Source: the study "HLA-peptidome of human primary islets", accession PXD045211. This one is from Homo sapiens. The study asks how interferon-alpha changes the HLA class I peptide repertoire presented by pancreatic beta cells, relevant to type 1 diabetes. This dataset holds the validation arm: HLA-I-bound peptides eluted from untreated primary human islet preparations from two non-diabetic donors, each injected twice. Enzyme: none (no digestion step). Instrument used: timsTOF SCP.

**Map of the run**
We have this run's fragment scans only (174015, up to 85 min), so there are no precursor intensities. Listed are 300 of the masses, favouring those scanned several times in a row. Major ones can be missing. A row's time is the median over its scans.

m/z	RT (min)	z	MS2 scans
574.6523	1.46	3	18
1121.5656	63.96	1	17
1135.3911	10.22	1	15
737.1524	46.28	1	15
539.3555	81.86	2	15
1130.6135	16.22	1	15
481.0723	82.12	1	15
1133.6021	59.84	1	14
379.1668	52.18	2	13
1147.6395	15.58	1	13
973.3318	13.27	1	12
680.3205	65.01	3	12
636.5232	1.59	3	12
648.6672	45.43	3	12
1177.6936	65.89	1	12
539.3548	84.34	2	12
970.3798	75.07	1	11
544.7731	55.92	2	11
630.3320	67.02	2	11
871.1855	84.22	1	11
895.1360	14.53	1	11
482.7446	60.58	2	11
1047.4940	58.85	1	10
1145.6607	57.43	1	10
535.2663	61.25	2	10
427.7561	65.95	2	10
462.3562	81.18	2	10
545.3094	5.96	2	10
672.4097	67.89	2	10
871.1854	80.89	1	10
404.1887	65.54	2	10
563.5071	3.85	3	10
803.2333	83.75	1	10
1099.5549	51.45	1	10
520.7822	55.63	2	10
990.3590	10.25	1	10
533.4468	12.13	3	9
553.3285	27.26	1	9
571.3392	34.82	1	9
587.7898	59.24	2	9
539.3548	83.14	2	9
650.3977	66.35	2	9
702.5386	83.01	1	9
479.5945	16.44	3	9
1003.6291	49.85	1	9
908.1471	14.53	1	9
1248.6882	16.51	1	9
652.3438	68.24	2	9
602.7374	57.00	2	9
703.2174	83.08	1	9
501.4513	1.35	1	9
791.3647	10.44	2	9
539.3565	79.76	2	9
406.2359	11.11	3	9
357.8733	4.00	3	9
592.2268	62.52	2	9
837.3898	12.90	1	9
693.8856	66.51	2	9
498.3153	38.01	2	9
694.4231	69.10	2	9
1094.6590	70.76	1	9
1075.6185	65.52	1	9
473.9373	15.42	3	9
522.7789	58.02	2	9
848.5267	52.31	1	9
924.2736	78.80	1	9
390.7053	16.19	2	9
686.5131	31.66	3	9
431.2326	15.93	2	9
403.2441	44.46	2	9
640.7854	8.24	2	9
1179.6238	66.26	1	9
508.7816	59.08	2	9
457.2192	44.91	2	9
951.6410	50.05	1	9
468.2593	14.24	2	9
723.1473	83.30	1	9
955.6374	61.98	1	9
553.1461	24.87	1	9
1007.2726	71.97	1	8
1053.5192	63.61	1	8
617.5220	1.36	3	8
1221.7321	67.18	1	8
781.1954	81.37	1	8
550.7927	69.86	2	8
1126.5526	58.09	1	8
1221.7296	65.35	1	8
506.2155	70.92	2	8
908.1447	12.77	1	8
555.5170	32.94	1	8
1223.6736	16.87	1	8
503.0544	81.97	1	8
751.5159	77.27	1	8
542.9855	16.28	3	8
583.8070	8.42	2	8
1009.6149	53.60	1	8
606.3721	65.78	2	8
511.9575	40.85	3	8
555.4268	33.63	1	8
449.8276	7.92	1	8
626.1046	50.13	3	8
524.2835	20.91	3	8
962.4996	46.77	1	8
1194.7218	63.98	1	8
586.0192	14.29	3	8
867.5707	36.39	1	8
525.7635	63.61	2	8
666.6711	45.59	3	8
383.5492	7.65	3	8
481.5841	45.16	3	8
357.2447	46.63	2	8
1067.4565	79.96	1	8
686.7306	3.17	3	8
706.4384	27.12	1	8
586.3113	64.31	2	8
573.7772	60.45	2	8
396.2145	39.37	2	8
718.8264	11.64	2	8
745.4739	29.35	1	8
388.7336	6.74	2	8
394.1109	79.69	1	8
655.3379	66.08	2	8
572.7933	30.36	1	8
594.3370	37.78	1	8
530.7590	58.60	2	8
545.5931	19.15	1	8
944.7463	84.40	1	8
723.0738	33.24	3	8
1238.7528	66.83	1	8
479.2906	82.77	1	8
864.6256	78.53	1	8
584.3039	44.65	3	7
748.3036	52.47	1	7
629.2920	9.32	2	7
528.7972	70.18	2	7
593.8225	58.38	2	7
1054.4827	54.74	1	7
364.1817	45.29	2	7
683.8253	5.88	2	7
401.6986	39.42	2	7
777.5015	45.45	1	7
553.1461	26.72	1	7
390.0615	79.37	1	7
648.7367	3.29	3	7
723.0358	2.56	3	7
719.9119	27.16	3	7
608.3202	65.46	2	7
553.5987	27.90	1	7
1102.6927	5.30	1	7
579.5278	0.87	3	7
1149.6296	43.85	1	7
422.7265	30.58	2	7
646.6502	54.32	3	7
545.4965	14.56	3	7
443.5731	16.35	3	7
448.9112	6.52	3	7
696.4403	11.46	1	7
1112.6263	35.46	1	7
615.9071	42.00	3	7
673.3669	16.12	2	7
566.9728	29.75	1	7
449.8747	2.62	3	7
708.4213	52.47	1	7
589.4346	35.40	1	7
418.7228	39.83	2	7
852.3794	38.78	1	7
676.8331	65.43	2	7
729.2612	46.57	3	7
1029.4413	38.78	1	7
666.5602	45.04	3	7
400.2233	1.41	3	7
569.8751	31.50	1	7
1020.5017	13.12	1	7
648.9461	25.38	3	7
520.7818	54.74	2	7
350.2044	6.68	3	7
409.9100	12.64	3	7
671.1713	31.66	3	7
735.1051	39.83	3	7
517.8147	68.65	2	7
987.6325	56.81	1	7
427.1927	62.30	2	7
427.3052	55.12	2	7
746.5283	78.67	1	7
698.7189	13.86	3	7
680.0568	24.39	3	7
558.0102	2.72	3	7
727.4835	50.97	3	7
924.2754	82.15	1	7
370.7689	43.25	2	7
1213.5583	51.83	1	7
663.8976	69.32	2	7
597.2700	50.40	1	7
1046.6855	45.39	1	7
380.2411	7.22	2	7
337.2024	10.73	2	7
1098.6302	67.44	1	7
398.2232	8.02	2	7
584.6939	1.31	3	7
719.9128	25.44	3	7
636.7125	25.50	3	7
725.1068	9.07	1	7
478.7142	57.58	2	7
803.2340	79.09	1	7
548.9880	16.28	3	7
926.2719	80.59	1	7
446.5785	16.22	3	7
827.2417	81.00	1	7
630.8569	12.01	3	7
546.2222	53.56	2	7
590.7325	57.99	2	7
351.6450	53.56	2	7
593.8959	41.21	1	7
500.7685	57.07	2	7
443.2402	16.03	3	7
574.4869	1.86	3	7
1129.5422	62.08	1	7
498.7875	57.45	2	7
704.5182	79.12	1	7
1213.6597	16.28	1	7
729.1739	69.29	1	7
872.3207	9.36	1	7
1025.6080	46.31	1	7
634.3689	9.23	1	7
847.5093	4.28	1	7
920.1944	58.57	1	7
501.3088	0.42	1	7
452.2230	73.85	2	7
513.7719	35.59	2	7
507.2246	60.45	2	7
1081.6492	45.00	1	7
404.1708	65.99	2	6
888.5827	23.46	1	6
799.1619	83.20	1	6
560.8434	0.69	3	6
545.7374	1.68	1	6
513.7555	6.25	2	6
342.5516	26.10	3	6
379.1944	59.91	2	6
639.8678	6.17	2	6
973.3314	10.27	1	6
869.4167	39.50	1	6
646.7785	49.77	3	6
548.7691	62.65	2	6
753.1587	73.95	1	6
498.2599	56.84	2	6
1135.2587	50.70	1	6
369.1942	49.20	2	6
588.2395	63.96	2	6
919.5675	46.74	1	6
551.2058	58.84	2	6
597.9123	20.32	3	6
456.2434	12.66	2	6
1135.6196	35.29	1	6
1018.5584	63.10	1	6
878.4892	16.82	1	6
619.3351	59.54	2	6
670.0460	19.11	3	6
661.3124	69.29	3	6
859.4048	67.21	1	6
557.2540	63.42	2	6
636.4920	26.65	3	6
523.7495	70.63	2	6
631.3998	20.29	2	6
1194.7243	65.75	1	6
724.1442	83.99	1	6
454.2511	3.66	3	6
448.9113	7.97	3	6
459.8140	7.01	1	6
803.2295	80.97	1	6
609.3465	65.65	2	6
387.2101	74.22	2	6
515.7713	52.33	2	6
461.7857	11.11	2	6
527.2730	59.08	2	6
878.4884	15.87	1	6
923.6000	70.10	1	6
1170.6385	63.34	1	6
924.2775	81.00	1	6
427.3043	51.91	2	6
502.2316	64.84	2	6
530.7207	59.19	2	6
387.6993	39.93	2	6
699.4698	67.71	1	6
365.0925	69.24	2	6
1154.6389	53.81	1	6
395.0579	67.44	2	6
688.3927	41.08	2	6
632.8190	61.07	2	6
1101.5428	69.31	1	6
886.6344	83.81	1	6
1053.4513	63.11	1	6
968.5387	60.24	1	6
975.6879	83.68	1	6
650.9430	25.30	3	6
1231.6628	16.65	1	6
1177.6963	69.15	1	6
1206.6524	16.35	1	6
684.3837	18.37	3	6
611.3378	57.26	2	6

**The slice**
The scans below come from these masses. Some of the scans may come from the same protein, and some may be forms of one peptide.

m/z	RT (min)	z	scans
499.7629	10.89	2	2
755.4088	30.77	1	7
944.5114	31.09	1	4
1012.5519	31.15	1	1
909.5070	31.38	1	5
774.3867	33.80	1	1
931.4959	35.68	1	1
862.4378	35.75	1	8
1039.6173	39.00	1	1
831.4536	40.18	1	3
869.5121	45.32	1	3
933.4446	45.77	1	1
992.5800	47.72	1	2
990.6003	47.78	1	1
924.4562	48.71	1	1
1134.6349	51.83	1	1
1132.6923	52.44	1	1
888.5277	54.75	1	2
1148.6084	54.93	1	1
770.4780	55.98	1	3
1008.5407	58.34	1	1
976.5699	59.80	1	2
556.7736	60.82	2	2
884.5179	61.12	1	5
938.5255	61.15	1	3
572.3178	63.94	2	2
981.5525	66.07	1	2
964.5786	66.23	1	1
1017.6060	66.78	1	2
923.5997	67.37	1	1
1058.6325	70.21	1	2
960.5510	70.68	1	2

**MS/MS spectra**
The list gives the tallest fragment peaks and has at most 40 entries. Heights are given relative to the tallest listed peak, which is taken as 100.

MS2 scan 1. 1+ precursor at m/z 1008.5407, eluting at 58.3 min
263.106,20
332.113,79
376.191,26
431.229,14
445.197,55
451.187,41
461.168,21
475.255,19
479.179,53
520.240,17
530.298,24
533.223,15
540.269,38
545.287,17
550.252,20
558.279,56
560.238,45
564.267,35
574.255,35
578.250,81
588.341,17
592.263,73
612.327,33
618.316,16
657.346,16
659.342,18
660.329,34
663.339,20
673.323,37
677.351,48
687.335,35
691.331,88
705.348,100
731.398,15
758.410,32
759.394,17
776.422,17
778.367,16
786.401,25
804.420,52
Assignment: LLSEDFVSV
How sure: strong, 90%
From: Spermatogenesis-associated protein 20 (SPATA20, Q8TB22)
Fragment assignments: b5 (558.279); b6 +F (705.348); b7 +V (804.420); b5-H2O (540.269); b6-H2O (687.335); b7-H2O (786.401); a6 (677.351); a7 (776.422); SED internal (332.113); LSED internal (445.197); SEDF internal (479.179)

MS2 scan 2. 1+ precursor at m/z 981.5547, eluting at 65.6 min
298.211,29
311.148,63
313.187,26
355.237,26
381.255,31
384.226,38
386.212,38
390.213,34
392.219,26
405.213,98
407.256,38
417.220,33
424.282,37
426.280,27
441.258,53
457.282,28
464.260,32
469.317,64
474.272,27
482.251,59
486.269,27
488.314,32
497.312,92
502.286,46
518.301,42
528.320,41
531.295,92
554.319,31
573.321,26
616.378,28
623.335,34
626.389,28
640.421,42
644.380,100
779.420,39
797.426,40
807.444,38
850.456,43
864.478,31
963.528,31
Assignment: ALLGAAFYGV
How sure: very strong, 98%
From: Voltage-gated chloride channel TMC4 (TMC4, Q7Z404)
Fragment assignments: y8 (797.426); b3 +ALL (298.211); b4 +G (355.237); b5 +A (426.280); b6 +A (497.312); b7 +F (644.380); b8 +Y (807.444); b9 +G (864.478); a6 (469.317); a7 (616.378); parent-H2O (963.528); LGAA internal (313.187)

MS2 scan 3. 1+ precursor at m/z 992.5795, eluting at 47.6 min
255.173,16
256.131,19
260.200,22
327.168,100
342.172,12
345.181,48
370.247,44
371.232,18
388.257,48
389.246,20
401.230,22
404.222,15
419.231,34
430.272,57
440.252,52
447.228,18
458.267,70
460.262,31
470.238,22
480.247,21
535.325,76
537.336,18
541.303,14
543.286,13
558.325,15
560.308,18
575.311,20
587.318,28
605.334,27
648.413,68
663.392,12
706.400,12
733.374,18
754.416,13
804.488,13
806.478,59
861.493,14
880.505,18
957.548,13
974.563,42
Assignment: SVSALFQKI
How sure: very strong, 99%
From: Microtubule-associated tumor suppressor 1 (MTUS1, Q9ULD2)
Fragment assignments: y2 +KI (260.200); y3 +Q (388.257); y4 +F (535.325); y5 +L (648.413); y7 +SA (806.478); b4 (345.181); b5 +L (458.267); b6 +F (605.334); b7 +Q (733.374); b8 +K (861.493); y3-H2O (370.247); b4-H2O (327.168); b5-H2O (440.252); b6-H2O (587.318); a5 (430.272); parent-H2O (974.563); VSAL internal (371.232); SALF internal (419.231); ALFQ internal (460.262)

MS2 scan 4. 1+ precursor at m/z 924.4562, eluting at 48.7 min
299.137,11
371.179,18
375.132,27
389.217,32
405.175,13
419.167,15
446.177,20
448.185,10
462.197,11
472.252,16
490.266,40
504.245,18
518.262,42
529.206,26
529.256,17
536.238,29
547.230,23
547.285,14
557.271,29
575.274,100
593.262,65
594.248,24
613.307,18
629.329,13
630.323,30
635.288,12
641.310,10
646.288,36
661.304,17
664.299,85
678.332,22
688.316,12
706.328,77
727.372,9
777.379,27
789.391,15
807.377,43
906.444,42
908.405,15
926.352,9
Assignment: FLAGEGMTV
How sure: very strong, 99%
From: Modulator of apoptosis 1 (MOAP1, Q96BY2)
Fragment assignments: y5 (536.238); y6 +G (593.262); y7 +A (664.299); y8 +L (777.379); b4 (389.217); b5 +E (518.262); b6 +G (575.274); b7 +M (706.328); b8 +T (807.377); y7-H2O (646.288); b6-H2O (557.271); b7-H2O (688.316); a5 (490.266); a6 (547.285); a7 (678.332); parent-H2O (906.444); GEGM internal (375.132); EGMT internal (419.167)

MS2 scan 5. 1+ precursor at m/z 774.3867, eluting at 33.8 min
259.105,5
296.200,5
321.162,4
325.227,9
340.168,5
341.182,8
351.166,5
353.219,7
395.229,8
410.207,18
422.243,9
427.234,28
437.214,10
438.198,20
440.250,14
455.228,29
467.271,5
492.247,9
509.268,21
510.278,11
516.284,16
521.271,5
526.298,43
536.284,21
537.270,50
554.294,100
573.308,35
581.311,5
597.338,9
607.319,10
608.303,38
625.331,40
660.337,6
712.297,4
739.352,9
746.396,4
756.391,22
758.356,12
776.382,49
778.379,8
Assignment: NSGPVVAM
How sure: very strong, 99%
From: Nucleoside diphosphate kinase B (NME2, P22392) (or a close relative)
Fragment assignments: y5 (516.284); y6 +G (573.308); y7 +S (660.337); b3 +NSG (259.105); b5 +PV (455.228); b6 +V (554.294); b7 +A (625.331); b5-H2O (437.214); b5-NH3 (438.198); b6-H2O (536.284); b6-NH3 (537.270); b7-H2O (607.319); b7-NH3 (608.303); a5 (427.234); a6 (526.298); a7 (597.338); PVV internal (296.200); SGPV internal (341.182); GPVV internal (353.219)

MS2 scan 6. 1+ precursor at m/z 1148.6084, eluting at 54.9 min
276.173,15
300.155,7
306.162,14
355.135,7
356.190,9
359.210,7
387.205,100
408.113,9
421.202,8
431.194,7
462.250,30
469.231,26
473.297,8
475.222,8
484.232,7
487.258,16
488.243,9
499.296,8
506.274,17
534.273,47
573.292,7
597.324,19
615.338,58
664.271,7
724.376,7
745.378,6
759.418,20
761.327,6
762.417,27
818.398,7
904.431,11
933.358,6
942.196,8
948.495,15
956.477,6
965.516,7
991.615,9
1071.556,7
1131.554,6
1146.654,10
Assignment: SLWFKPEEL
How sure: very strong, 99%
From: Nucleoside diphosphate kinase B (NME2, P22392)
Fragment assignments: y4 (487.258); y5 +K (615.338); y6 +F (762.417); y7 +W (948.495); b3 +SLW (387.205); b4 +F (534.273); b6 +KP (759.418); y4-H2O (469.231); y5-H2O (597.324); y6-NH3 (745.378); a3 (359.210); a4 (506.274); parent-NH3 (1131.554); FK internal (276.173); WFK internal (462.250)

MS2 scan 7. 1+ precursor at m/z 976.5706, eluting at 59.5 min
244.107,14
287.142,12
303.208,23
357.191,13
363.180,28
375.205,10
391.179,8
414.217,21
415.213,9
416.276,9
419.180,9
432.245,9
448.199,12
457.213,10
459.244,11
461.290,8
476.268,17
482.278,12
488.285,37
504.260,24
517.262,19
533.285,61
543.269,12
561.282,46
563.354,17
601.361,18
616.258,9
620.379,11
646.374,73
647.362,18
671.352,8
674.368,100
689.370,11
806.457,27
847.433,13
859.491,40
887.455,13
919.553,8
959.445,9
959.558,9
Assignment: GIWGFIKGV
How sure: very strong, 99%
From: Protein PRRC1 (PRRC1, Q96M27)
Fragment assignments: y3 +KGV (303.208); y4 +I (416.276); y5 +F (563.354); y6 +G (620.379); y7 +W (806.457); y8 +I (919.553); b3 +GIW (357.191); b4 +G (414.217); b5 +F (561.282); b6 +I (674.368); b8 +KG (859.491); b5-H2O (543.269); a5 (533.285); a6 (646.374); parent-NH3 (959.558); WG internal (244.107); WGF internal (391.179); IWGF internal (504.260); b4+i (415.213)

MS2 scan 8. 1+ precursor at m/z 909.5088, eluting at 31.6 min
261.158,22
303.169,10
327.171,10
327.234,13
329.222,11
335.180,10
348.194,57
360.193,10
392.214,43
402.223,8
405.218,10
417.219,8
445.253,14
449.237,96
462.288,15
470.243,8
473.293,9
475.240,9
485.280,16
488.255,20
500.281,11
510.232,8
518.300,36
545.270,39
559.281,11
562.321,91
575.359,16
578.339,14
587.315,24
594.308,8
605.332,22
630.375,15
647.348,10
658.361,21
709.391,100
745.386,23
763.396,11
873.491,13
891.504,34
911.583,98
Assignment: SLFLGSASK
How sure: very strong, 99%
From: Microtubule-associated tumor suppressor 1 (MTUS1, Q9ULD2)
Fragment assignments: y4 (392.214); y5 +G (449.237); y6 +L (562.321); y7 +F (709.391); b3 +SLF (348.194); b5 +LG (518.300); b6 +S (605.332); b8 +AS (763.396); b6-H2O (587.315); b7-H2O (658.361); b8-H2O (745.386); parent-H2O (891.504); LF internal (261.158); FLGS internal (405.218)

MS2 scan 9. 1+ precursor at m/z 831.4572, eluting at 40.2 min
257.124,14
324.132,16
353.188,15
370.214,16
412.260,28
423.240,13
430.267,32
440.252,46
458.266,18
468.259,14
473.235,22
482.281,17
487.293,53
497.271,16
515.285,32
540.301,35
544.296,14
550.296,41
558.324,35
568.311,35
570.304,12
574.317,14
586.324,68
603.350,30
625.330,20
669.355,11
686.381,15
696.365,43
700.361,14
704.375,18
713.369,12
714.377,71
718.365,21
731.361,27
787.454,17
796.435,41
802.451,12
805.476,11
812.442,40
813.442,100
Assignment: GLSSLGAQV
How sure: strong, 95%
From: Dolichyl-diphosphooligosaccharide--protein glycosyltransferase subunit 2 (RPN2, P04844)
Fragment assignments: y5 (487.293); y6 +S (574.317); b5 (458.266); b6 +G (515.285); b7 +A (586.324); b8 +Q (714.377); b5-H2O (440.252); b6-H2O (497.271); b7-H2O (568.311); b8-H2O (696.365); a5 (430.267); a7 (558.324); a8 (686.381); parent-H2O (813.442); GAQ internal (257.124); LGAQ internal (370.214)

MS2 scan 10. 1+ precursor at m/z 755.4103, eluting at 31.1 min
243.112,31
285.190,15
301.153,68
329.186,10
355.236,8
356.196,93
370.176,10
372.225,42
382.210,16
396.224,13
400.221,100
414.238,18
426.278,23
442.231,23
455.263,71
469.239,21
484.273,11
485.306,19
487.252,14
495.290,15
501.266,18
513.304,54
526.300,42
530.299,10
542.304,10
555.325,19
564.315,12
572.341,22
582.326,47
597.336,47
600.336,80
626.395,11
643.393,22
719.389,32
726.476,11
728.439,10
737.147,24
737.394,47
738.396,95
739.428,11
Assignment: SAAAVLSH
How sure: very strong, 99%
From: Dolichyl-diphosphooligosaccharide--protein glycosyltransferase subunit 2 (RPN2, P04844)
Fragment assignments: y2 +SH (243.112); y3 +L (356.196); y4 +V (455.263); y5 +A (526.300); y6 +A (597.336); b4 (301.153); b5 +V (400.221); b6 +L (513.304); b7 +S (600.336); b5-H2O (382.210); b6-H2O (495.290); b7-H2O (582.326); a5 (372.225); a6 (485.306); a7 (572.341); parent-H2O (737.394); AAVL internal (355.236)

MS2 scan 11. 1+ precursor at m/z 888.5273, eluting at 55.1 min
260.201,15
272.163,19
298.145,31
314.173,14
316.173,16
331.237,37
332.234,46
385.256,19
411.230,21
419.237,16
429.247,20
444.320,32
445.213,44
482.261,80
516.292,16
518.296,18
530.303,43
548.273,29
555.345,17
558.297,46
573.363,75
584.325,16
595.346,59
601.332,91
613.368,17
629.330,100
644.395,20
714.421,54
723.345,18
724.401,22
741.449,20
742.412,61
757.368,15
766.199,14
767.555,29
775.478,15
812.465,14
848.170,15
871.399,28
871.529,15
Assignment: FPAELALK
How sure: very strong, 99%
From: Pseudouridylate synthase TRUB1 (TRUB1, Q8WWH5)
Fragment assignments: y2 +LK (260.201); y3 +A (331.237); y4 +L (444.320); y5 +E (573.363); y6 +A (644.395); y7 +P (741.449); b3 +FPA (316.173); b4 +E (445.213); b5 +L (558.297); b6 +A (629.330); b7 +L (742.412); y5-H2O (555.345); b7-H2O (724.401); a5 (530.303); a6 (601.332); a7 (714.421); PAE internal (298.145); AEL internal (314.173); PAEL internal (411.230); PAELA internal (482.261); PAELAL internal (595.346)

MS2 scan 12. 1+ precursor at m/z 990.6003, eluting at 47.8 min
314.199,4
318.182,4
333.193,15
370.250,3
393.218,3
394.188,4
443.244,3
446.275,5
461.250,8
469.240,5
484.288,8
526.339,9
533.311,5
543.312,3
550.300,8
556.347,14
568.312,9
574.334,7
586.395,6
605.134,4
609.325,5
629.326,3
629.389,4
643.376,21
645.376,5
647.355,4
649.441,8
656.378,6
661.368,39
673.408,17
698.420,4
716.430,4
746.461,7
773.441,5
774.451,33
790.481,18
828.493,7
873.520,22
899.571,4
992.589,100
Assignment: SIFGKQLVV
How sure: very strong, 99%
From: Transmembrane protein 41A (TMEM41A, Q96HV5)
Fragment assignments: y5 (586.395); y7 +FG (790.481); b5 (533.311); b6 +Q (661.368); b7 +L (774.451); b8 +V (873.520); a7 (746.461); IFG internal (318.182); FGK internal (333.193); KQL internal (370.250); IFGK internal (446.275); FGKQ internal (461.250)

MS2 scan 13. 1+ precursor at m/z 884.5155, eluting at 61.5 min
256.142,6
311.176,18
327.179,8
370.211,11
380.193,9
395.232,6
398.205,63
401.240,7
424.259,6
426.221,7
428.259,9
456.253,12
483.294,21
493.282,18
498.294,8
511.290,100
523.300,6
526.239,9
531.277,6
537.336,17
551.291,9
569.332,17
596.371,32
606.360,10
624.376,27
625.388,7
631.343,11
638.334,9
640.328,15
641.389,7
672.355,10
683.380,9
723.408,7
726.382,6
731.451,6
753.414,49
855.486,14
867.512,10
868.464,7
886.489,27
Assignment: VPNSILEL
How sure: weak, 50%
Not ruled out: SPAAAILEL [weak, 40%]
Another sequence also explains some of the peaks.
Fragment assignments (first sequence): b3 +VPN (311.176); b4 +S (398.205); b5 +I (511.290); b6 +L (624.376); b7 +E (753.414); b4-H2O (380.193); b5-H2O (493.282); b6-H2O (606.360); a4 (370.211); a5 (483.294); a6 (596.371); NSIL internal (428.259); b6+i (625.388)

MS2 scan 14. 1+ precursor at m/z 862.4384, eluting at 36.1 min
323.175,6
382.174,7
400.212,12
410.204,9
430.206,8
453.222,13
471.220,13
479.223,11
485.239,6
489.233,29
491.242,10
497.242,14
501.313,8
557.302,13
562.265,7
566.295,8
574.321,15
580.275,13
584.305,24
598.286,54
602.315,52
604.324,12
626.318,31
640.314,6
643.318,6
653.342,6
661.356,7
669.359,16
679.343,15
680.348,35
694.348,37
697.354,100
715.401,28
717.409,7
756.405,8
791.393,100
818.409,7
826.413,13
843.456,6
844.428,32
Assignment: APPGSSTVF
How sure: very strong, 99%
From: Dolichyl-diphosphooligosaccharide--protein glycosyltransferase subunit 2 (RPN2, P04844)
Fragment assignments: y4 (453.222); y7 +PGS (694.348); y8 +P (791.393); b4 (323.175); b5 +S (410.204); b6 +S (497.242); b7 +T (598.286); b8 +V (697.354); b6-H2O (479.223); b7-H2O (580.275); b8-H2O (679.343); a8 (669.359); parent-H2O (844.428)

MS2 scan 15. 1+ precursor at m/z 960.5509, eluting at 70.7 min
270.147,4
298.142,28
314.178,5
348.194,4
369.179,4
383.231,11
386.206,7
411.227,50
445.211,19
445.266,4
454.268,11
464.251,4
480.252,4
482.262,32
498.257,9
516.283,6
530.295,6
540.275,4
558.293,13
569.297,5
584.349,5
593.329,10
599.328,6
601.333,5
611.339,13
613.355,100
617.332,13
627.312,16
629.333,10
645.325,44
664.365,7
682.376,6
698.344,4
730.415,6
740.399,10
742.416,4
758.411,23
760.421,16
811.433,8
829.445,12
Assignment: SLFPAELAL
How sure: very strong, 99%
From: Pseudouridylate synthase TRUB1 (TRUB1, Q8WWH5)
Fragment assignments: y4 (445.266); y6 +PA (613.355); y7 +F (760.421); b3 +SLF (348.194); b5 +PA (516.283); b6 +E (645.325); b7 +L (758.411); b8 +A (829.445); y7-H2O (742.416); b6-H2O (627.312); b7-H2O (740.399); b8-H2O (811.433); a6 (617.332); a7 (730.415); PAE internal (298.142); PAEL internal (411.227); FPAE internal (445.211); PAELA internal (482.262)

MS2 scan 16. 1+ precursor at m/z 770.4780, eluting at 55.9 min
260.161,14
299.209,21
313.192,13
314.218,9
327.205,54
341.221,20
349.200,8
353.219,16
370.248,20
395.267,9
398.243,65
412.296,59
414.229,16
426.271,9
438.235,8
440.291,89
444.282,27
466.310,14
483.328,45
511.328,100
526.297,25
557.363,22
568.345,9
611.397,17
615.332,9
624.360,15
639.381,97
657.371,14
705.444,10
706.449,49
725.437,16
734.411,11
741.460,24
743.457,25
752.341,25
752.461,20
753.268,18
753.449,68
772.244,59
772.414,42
Assignment: LNVLAGAL
How sure: moderate, 70%
Not ruled out: IAAALAAGI [very weak, 25%]
Another sequence also explains some of the peaks.
From: Transmembrane protein 41A (TMEM41A, Q96HV5), if the peptide is right
Fragment assignments (first sequence): y3 +GAL (260.161); y5 +LA (444.282); b3 +LNV (327.205); b4 +L (440.291); b5 +A (511.328); b6 +G (568.345); b7 +A (639.381); y4-H2O (313.192); a3 (299.209); a4 (412.296); a5 (483.328); a7 (611.397); parent-H2O (752.461); parent-NH3 (753.449); VLAG internal (341.221); NVLA internal (398.243)

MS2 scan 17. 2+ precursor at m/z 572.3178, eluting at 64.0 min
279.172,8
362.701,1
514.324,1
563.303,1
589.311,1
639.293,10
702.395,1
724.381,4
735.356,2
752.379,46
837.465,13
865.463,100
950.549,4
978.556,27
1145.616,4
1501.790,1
Assignment: MRTSYLLLF
How sure: strong, 85%
Not ruled out: M(ox)TRFSLIIF [very weak, 10%]
Another sequence also explains some of the peaks.
From: Beta-defensin 1 (DEFB1, P60022)
Fragment assignments (first sequence): y2 +LF (279.172); b5 (639.293); b6 +L (752.379); b7 +L (865.463); b8 +L (978.556); b6-NH3 (735.356); a6 (724.381); a7 (837.465); a8 (950.549)

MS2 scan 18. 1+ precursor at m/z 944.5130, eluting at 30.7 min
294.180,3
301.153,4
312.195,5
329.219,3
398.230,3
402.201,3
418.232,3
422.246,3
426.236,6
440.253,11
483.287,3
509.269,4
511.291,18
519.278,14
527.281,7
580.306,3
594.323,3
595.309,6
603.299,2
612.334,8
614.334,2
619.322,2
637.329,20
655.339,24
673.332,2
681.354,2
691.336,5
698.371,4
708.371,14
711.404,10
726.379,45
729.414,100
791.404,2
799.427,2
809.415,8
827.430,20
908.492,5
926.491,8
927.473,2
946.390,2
Assignment: SQPLTQATV
How sure: very strong, 99%
From: Dolichyl-diphosphooligosaccharide--protein glycosyltransferase subunit 2 (RPN2, P04844)
Fragment assignments: y4 (418.232); y5 +T (519.278); y7 +PL (729.414); b4 (426.236); b5 +T (527.281); b6 +Q (655.339); b7 +A (726.379); b8 +T (827.430); y7-H2O (711.404); b5-H2O (509.269); b6-H2O (637.329); b7-H2O (708.371); b8-H2O (809.415); a8 (799.427); parent-H2O (926.491); parent-NH3 (927.473); PLT-H2O internal (294.180); TQA internal (301.153); PLT internal (312.195); TQAT internal (402.201); QPLT internal (440.253); PLTQA internal (511.291); PLTQAT internal (612.334)

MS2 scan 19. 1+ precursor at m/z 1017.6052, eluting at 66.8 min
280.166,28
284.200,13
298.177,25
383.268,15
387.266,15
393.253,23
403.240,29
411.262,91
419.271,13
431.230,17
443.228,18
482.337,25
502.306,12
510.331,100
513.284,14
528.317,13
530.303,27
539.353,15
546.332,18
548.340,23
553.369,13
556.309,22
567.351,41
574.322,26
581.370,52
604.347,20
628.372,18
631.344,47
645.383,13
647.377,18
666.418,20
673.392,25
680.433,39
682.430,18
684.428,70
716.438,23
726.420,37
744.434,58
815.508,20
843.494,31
Assignment: GLYPVTLVGV
How sure: very strong, 99%
From: Trafficking protein particle complex subunit 9 (TRAPPC9, Q96Q05)
Fragment assignments: y4 (387.266); y7 +PVT (684.428); b4 (431.230); b5 +V (530.303); b6 +T (631.344); b7 +L (744.434); b8 +V (843.494); y7-H2O (666.418); b7-H2O (726.420); a4 (403.240); a5 (502.306); a7 (716.438); a8 (815.508); PVT-H2O internal (280.166); PVT internal (298.177); PVTL internal (411.262); PVTLV internal (510.331); PVTLVG internal (567.351)

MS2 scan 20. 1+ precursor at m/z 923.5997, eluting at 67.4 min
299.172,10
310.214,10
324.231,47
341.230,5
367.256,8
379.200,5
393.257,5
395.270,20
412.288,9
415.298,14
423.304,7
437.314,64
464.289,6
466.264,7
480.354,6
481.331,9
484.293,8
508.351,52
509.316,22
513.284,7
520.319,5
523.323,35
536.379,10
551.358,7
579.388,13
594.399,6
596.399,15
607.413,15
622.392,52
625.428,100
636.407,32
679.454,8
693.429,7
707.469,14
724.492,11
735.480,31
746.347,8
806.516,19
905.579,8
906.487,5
Assignment: AQVPIILAV
How sure: strong, 95%
From: Translation initiation factor IF-2, mitochondrial (MTIF2, P46199)
Fragment assignments: y4 (415.298); y6 +PI (625.428); y7 +V (724.492); b3 +AQV (299.172); b5 +PI (509.316); b6 +I (622.392); b7 +L (735.480); b8 +A (806.516); b4-NH3 (379.200); a6 (594.399); parent-H2O (905.579); VPI internal (310.214); PII internal (324.231); VPII internal (423.304); PIIL internal (437.314); PIILA internal (508.351)

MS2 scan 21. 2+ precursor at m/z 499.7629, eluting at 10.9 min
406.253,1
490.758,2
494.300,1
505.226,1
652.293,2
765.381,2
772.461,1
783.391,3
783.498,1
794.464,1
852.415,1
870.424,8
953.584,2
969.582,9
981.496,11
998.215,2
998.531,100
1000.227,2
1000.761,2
Assignment: KSSSDFISK
How sure: strong, 90%
From: Microtubule-associated tumor suppressor 1 (MTUS1, Q9ULD2)
Fragment assignments: y4 (494.300); y7 +SSD (783.391); y8 +S (870.424); b5 (505.226); b6 +F (652.293); b7 +I (765.381); b8 +S (852.415); parent-H2O²⁺ (490.758); parent (998.531)

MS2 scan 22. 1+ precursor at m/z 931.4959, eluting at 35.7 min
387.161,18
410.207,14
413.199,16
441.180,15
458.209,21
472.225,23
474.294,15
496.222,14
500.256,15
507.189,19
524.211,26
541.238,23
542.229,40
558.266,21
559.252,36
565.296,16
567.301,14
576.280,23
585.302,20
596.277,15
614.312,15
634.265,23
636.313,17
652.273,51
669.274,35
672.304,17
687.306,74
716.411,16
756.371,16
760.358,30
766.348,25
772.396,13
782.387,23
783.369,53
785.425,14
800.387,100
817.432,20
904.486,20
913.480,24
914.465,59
Assignment: SQGNATQLI
How sure: weak, 55%
Not ruled out: NSQQTQLL [weak, 45%]
Another sequence also explains some of the peaks.
From: AT-rich interactive domain-containing protein 2 (ARID2, Q68CP9), if the peptide is right
Fragment assignments (first sequence): y4 (474.294); y7 +GNA (716.411); b4 (387.161); b5 +A (458.209); b6 +T (559.252); b7 +Q (687.306); b8 +L (800.387); b5-NH3 (441.180); b6-H2O (541.238); b6-NH3 (542.229); b7-H2O (669.274); b8-H2O (782.387); b8-NH3 (783.369); a8 (772.396); parent-H2O (913.480); parent-NH3 (914.465)

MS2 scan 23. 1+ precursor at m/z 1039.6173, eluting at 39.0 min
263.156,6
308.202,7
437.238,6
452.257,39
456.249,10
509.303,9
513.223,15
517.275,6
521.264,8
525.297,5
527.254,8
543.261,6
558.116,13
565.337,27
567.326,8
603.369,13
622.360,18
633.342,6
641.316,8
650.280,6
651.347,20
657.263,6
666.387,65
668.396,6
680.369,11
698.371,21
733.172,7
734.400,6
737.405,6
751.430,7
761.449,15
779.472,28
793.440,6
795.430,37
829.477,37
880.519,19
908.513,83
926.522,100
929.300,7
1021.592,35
Assignment: LPPEKTLEL
How sure: very strong, 99%
From: Microtubule-associated tumor suppressor 1 (MTUS1, Q9ULD2)
Fragment assignments: y5 (603.369); y7 +PE (829.477); y8 +P (926.522); b3 +LPP (308.202); b4 +E (437.238); b5 +K (565.337); b6 +T (666.387); b7 +L (779.472); b8 +E (908.513); b7-H2O (761.449); a8 (880.519); parent-H2O (1021.592); PPEK internal (452.257); PEKT internal (456.249); PEKTLE internal (698.371)

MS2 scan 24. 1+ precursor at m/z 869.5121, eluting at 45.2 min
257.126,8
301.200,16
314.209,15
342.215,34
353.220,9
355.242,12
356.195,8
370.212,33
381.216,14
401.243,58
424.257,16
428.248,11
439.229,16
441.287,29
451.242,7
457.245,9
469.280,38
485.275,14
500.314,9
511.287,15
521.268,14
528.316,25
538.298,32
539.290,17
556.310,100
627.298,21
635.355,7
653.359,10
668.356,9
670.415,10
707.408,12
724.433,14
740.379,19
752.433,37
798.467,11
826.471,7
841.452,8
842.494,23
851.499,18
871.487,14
Assignment: AQGLVSPVV
How sure: very strong, 99%
From: UNC5C-like protein (UNC5CL, Q8IV45)
Fragment assignments: y3 +PVV (314.209); y4 +S (401.243); y5 +V (500.314); y7 +GL (670.415); y8 +Q (798.467); b3 +AQG (257.126); b4 +L (370.212); b5 +V (469.280); b6 +S (556.310); b7 +P (653.359); b8 +V (752.433); b6-H2O (538.298); b6-NH3 (539.290); b7-H2O (635.355); a4 (342.215); a5 (441.287); a6 (528.316); a8 (724.433); parent-H2O (851.499)

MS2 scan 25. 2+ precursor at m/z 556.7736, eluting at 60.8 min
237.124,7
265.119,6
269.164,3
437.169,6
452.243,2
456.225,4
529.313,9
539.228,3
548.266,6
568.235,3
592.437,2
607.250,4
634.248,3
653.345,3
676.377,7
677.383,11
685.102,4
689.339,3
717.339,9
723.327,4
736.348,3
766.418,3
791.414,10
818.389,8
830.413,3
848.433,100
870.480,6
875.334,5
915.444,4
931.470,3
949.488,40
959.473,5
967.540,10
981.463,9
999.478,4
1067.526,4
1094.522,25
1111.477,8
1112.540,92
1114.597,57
Assignment: YTGDFFLHI
How sure: very strong, 99%
From: Trafficking protein particle complex subunit 9 (TRAPPC9, Q96Q05)
Fragment assignments: y2 +HI (269.164); y4 +FL (529.313); y5 +F (676.377); y6 +D (791.414); y7 +G (848.433); y8 +T (949.488); b2 +YT (265.119); b4 +GD (437.169); b8 (981.463); y7-H2O (830.413); y8-H2O (931.470); a2 (237.124); parent-NH3²⁺ (548.266); parent (1112.540)

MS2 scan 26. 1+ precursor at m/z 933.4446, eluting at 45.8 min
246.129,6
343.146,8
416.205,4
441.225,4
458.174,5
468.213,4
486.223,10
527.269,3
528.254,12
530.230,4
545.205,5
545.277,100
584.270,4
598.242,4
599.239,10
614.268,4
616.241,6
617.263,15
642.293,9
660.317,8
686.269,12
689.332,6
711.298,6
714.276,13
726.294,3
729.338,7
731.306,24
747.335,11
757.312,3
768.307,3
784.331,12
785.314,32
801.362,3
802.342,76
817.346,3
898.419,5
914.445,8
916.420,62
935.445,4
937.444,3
Assignment: SVSDPMNAL
How sure: very strong, 99%
From: Mediator of RNA polymerase II transcription subunit 15 (MED15, Q96RN5)
Fragment assignments: y5 (545.277); y7 +SD (747.335); b5 (486.223); b6 +M (617.263); b7 +N (731.306); b8 +A (802.342); y5-NH3 (528.254); y6-H2O (642.293); b5-H2O (468.213); b7-NH3 (714.276); b8-H2O (784.331); b8-NH3 (785.314); parent-NH3 (916.420); PMN internal (343.146); DPMN internal (458.174)

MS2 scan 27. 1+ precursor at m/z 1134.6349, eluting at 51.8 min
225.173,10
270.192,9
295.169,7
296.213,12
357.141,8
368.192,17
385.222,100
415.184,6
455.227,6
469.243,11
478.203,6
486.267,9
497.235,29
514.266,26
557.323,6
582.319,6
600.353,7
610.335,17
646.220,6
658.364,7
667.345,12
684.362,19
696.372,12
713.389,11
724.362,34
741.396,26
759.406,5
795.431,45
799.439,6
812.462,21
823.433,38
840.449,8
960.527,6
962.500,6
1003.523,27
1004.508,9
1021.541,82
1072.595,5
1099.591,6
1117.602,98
Assignment: RLDELGGVYL
How sure: strong, 95%
From: Dolichyl-diphosphooligosaccharide--protein glycosyltransferase subunit 2 (RPN2, P04844)
Fragment assignments: y2 +YL (295.169); b2 +RL (270.192); b3 +D (385.222); b4 +E (514.266); b6 +LG (684.362); b7 +G (741.396); b8 +V (840.449); b9 +Y (1003.523); y9-H2O (960.527); b5-NH3 (610.335); b6-NH3 (667.345); b7-NH3 (724.362); b8-NH3 (823.433); a4 (486.267); a7 (713.389); a8 (812.462); parent-NH3 (1117.602); DELG internal (415.184)

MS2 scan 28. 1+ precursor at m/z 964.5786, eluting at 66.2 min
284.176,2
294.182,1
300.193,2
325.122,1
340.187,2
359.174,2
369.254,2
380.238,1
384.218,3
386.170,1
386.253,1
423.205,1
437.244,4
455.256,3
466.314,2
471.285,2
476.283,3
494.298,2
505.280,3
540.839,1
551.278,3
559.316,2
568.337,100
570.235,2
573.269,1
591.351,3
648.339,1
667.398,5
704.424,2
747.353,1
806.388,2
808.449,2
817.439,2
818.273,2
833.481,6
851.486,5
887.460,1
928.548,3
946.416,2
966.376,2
Assignment: LPSVPPLEL
How sure: very strong, 99%
From: Mediator of RNA polymerase II transcription subunit 15 (MED15, Q96RN5)
Fragment assignments: y4 (471.285); y5 +P (568.337); y6 +V (667.398); y8 +PS (851.486); b5 (494.298); b6 +P (591.351); b7 +L (704.424); b8 +E (833.481); b5-H2O (476.283); VPP internal (294.182); PLE internal (340.187); PPLE internal (437.244)

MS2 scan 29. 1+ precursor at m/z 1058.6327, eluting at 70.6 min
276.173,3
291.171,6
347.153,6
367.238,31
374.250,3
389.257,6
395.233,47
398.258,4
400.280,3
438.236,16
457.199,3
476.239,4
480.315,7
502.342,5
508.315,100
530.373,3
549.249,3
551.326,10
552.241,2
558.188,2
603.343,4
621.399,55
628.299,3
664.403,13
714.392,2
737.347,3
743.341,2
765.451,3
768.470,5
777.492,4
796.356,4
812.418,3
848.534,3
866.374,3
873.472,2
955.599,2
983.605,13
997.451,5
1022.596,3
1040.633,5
Assignment: (pyro)-QVAILLFKSG
How sure: very strong, 99%
From: Dynein light chain 1, cytoplasmic (DYNLL1, P63167) (or a close relative)
Fragment assignments: y3 +KSG (291.171); y4 +F (438.236); y5 +L (551.326); y6 +L (664.403); y7 +I (777.492); y8 +A (848.534); b4 (395.233); b5 +L (508.315); b6 +L (621.399); b7 +F (768.470); b9 +KS (983.605); a4 (367.238); a5 (480.315); a9 (955.599); parent-H2O (1040.633); FK internal (276.173); LLF internal (374.250); LFK internal (389.257); LLFK internal (502.342)

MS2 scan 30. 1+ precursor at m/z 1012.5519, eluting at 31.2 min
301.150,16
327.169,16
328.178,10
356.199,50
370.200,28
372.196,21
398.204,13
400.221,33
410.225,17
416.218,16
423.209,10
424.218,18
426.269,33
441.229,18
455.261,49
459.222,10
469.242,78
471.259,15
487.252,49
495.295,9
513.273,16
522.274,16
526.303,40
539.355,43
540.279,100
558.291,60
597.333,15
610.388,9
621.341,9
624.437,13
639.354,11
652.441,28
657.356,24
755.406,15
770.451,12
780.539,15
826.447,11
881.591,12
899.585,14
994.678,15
Relative to scan 10, the neutral mass is about 257.14 Da heavier. The peaks in common include scan 10's y3, y4, y5 and y6. Moved by the same mass: that scan's b4 to 558.291 (b7 here), b5 to 657.356 (b8 here), b6 to 770.451 (b9 here).
Assignment: SVASAAAVLSH
How sure: very strong, 99%
From: Dolichyl-diphosphooligosaccharide--protein glycosyltransferase subunit 2 (RPN2, P04844)
Fragment assignments: y3 +LSH (356.199); y4 +V (455.261); y5 +A (526.303); y6 +A (597.333); y8 +SA (755.406); y9 +A (826.447); b5 (416.218); b6 +A (487.252); b7 +A (558.291); b8 +V (657.356); b9 +L (770.451); b5-H2O (398.204); b6-H2O (469.242); b7-H2O (540.279); b8-H2O (639.354); ASAA internal (301.150)
Probable co-eluting peptide: IPLSKIKTL, charge 1, m/z 1012.69; its peaks: b5 (539.355); b6 (652.441); b7 (780.539); b8 (881.591); y8 (899.585)

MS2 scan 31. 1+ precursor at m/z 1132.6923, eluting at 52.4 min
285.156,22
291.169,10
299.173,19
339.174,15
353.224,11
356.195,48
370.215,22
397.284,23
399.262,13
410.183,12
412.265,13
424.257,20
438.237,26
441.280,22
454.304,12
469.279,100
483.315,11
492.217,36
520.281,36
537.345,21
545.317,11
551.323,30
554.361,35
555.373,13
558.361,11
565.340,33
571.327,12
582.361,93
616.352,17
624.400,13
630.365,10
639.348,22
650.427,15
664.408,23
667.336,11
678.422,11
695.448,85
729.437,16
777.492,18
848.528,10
Against scan 29, the neutral mass is about 74.06 Da heavier. Recurring here: scan 29's y3, y4, y5, y6, y7 and y8. Shifted by that mass: that scan's b5 to 582.361 (b6 here), b6 to 695.448 (b7 here).
Assignment: GQVAILLFKSG
How sure: very strong, 99%
From: Dynein light chain 1, cytoplasmic (DYNLL1, P63167) (or a close relative)
Fragment assignments: y3 +KSG (291.169); y4 +F (438.237); y5 +L (551.323); y6 +L (664.408); y7 +I (777.492); y8 +A (848.528); b3 +GQV (285.156); b4 +A (356.195); b5 +I (469.279); b6 +L (582.361); b7 +L (695.448); b6-NH3 (565.340); b7-NH3 (678.422); a5 (441.280); a6 (554.361); QVA internal (299.173); VAIL internal (397.284); a6+i (555.373)

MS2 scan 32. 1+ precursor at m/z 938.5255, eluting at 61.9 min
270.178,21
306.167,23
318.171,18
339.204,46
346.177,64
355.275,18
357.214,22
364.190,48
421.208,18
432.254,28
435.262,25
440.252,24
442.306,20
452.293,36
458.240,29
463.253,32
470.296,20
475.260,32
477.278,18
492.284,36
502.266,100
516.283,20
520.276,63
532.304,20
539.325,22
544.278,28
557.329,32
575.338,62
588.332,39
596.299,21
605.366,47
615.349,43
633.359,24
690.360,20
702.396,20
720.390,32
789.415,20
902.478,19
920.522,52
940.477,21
Assignment: YSIVGLSSL
How sure: strong, 95%
From: Dolichyl-diphosphooligosaccharide--protein glycosyltransferase subunit 2 (RPN2, P04844)
Fragment assignments: y3 +SSL (306.167); y6 +VGL (575.338); b3 +YSI (364.190); b4 +V (463.253); b5 +G (520.276); b6 +L (633.359); b7 +S (720.390); y6-H2O (557.329); b5-H2O (502.266); b6-H2O (615.349); b8-H2O (789.415); a4 (435.262); a5 (492.284); a6 (605.366); IVG internal (270.178); SIVG internal (357.214)

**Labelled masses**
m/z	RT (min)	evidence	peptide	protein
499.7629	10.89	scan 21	KSSSDFISK	MTUS1
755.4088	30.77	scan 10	SAAAVLSH	RPN2
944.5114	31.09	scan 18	SQPLTQATV	RPN2
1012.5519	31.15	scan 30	SVASAAAVLSH	RPN2
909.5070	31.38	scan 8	SLFLGSASK	MTUS1
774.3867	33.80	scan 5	NSGPVVAM	NME2 (or a close relative)
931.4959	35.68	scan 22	SQGNATQLI (uncertain)	ARID2, if the peptide is right
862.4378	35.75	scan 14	APPGSSTVF	RPN2
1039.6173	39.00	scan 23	LPPEKTLEL	MTUS1
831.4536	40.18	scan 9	GLSSLGAQV	RPN2
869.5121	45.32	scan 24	AQGLVSPVV	UNC5CL
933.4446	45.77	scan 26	SVSDPMNAL	MED15
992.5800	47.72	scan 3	SVSALFQKI	MTUS1
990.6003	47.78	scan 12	SIFGKQLVV	TMEM41A
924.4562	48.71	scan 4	FLAGEGMTV	MOAP1
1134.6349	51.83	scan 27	RLDELGGVYL	RPN2
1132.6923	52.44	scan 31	GQVAILLFKSG	DYNLL1 (or a close relative)
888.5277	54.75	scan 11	FPAELALK	TRUB1
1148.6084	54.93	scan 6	SLWFKPEEL	NME2
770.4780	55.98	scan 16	LNVLAGAL (uncertain)	TMEM41A, if the peptide is right
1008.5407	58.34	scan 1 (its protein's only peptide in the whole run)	LLSEDFVSV	SPATA20 (rests on one peptide)
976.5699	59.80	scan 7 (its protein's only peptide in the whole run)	GIWGFIKGV	PRRC1 (rests on one peptide)
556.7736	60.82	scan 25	YTGDFFLHI	TRAPPC9
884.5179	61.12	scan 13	VPNSILEL (only a guess)	-
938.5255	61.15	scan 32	YSIVGLSSL	RPN2
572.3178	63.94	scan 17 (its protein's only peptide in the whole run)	MRTSYLLLF	DEFB1 (rests on one peptide)
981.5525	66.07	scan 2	ALLGAAFYGV	TMC4
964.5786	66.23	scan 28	LPSVPPLEL	MED15
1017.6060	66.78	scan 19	GLYPVTLVGV	TRAPPC9
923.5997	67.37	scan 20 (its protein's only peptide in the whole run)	AQVPIILAV	MTIF2 (rests on one peptide)
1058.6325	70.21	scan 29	(pyro)-QVAILLFKSG	DYNLL1 (or a close relative)
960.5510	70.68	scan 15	SLFPAELAL	TRUB1

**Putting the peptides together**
- Scans 3, 8, 21 and 23: 4 peptides of Microtubule-associated tumor suppressor 1 (MTUS1, Q9ULD2). These scans cover residues 84-92, 629-637, 694-702 and 897-905 of its 1270 residues.
- Scans 5 and 6: 2 peptides of Nucleoside diphosphate kinase B (NME2, P22392). These scans cover residues 69-76 and 131-139 of its 152 residues. 1 of the peptides could also come from a close relative.
- Scans 9, 10, 14, 18, 27, 30 and 32: 7 peptides of Dolichyl-diphosphooligosaccharide--protein glycosyltransferase subunit 2 (RPN2, P04844). These scans cover residues 2-10, 53-65, 190-199, 254-264 and 297-305 of its 631 residues.
- Scans 11 and 15: 2 peptides of Pseudouridylate synthase TRUB1 (TRUB1, Q8WWH5). These scans cover residues 309-318 of its 349 residues.
- Scans 19 and 25: 2 peptides of Trafficking protein particle complex subunit 9 (TRAPPC9, Q96Q05). These scans cover residues 641-650 and 1110-1118 of its 1148 residues.
- Scans 26 and 28: 2 peptides of Mediator of RNA polymerase II transcription subunit 15 (MED15, Q96RN5). These scans cover residues 77-85 and 715-723 of its 788 residues.
- Scans 29 and 31: 2 peptides of Dynein light chain 1, cytoplasmic (DYNLL1, P63167). These scans cover residues 79-89 of its 89 residues. Each could also come from a close relative.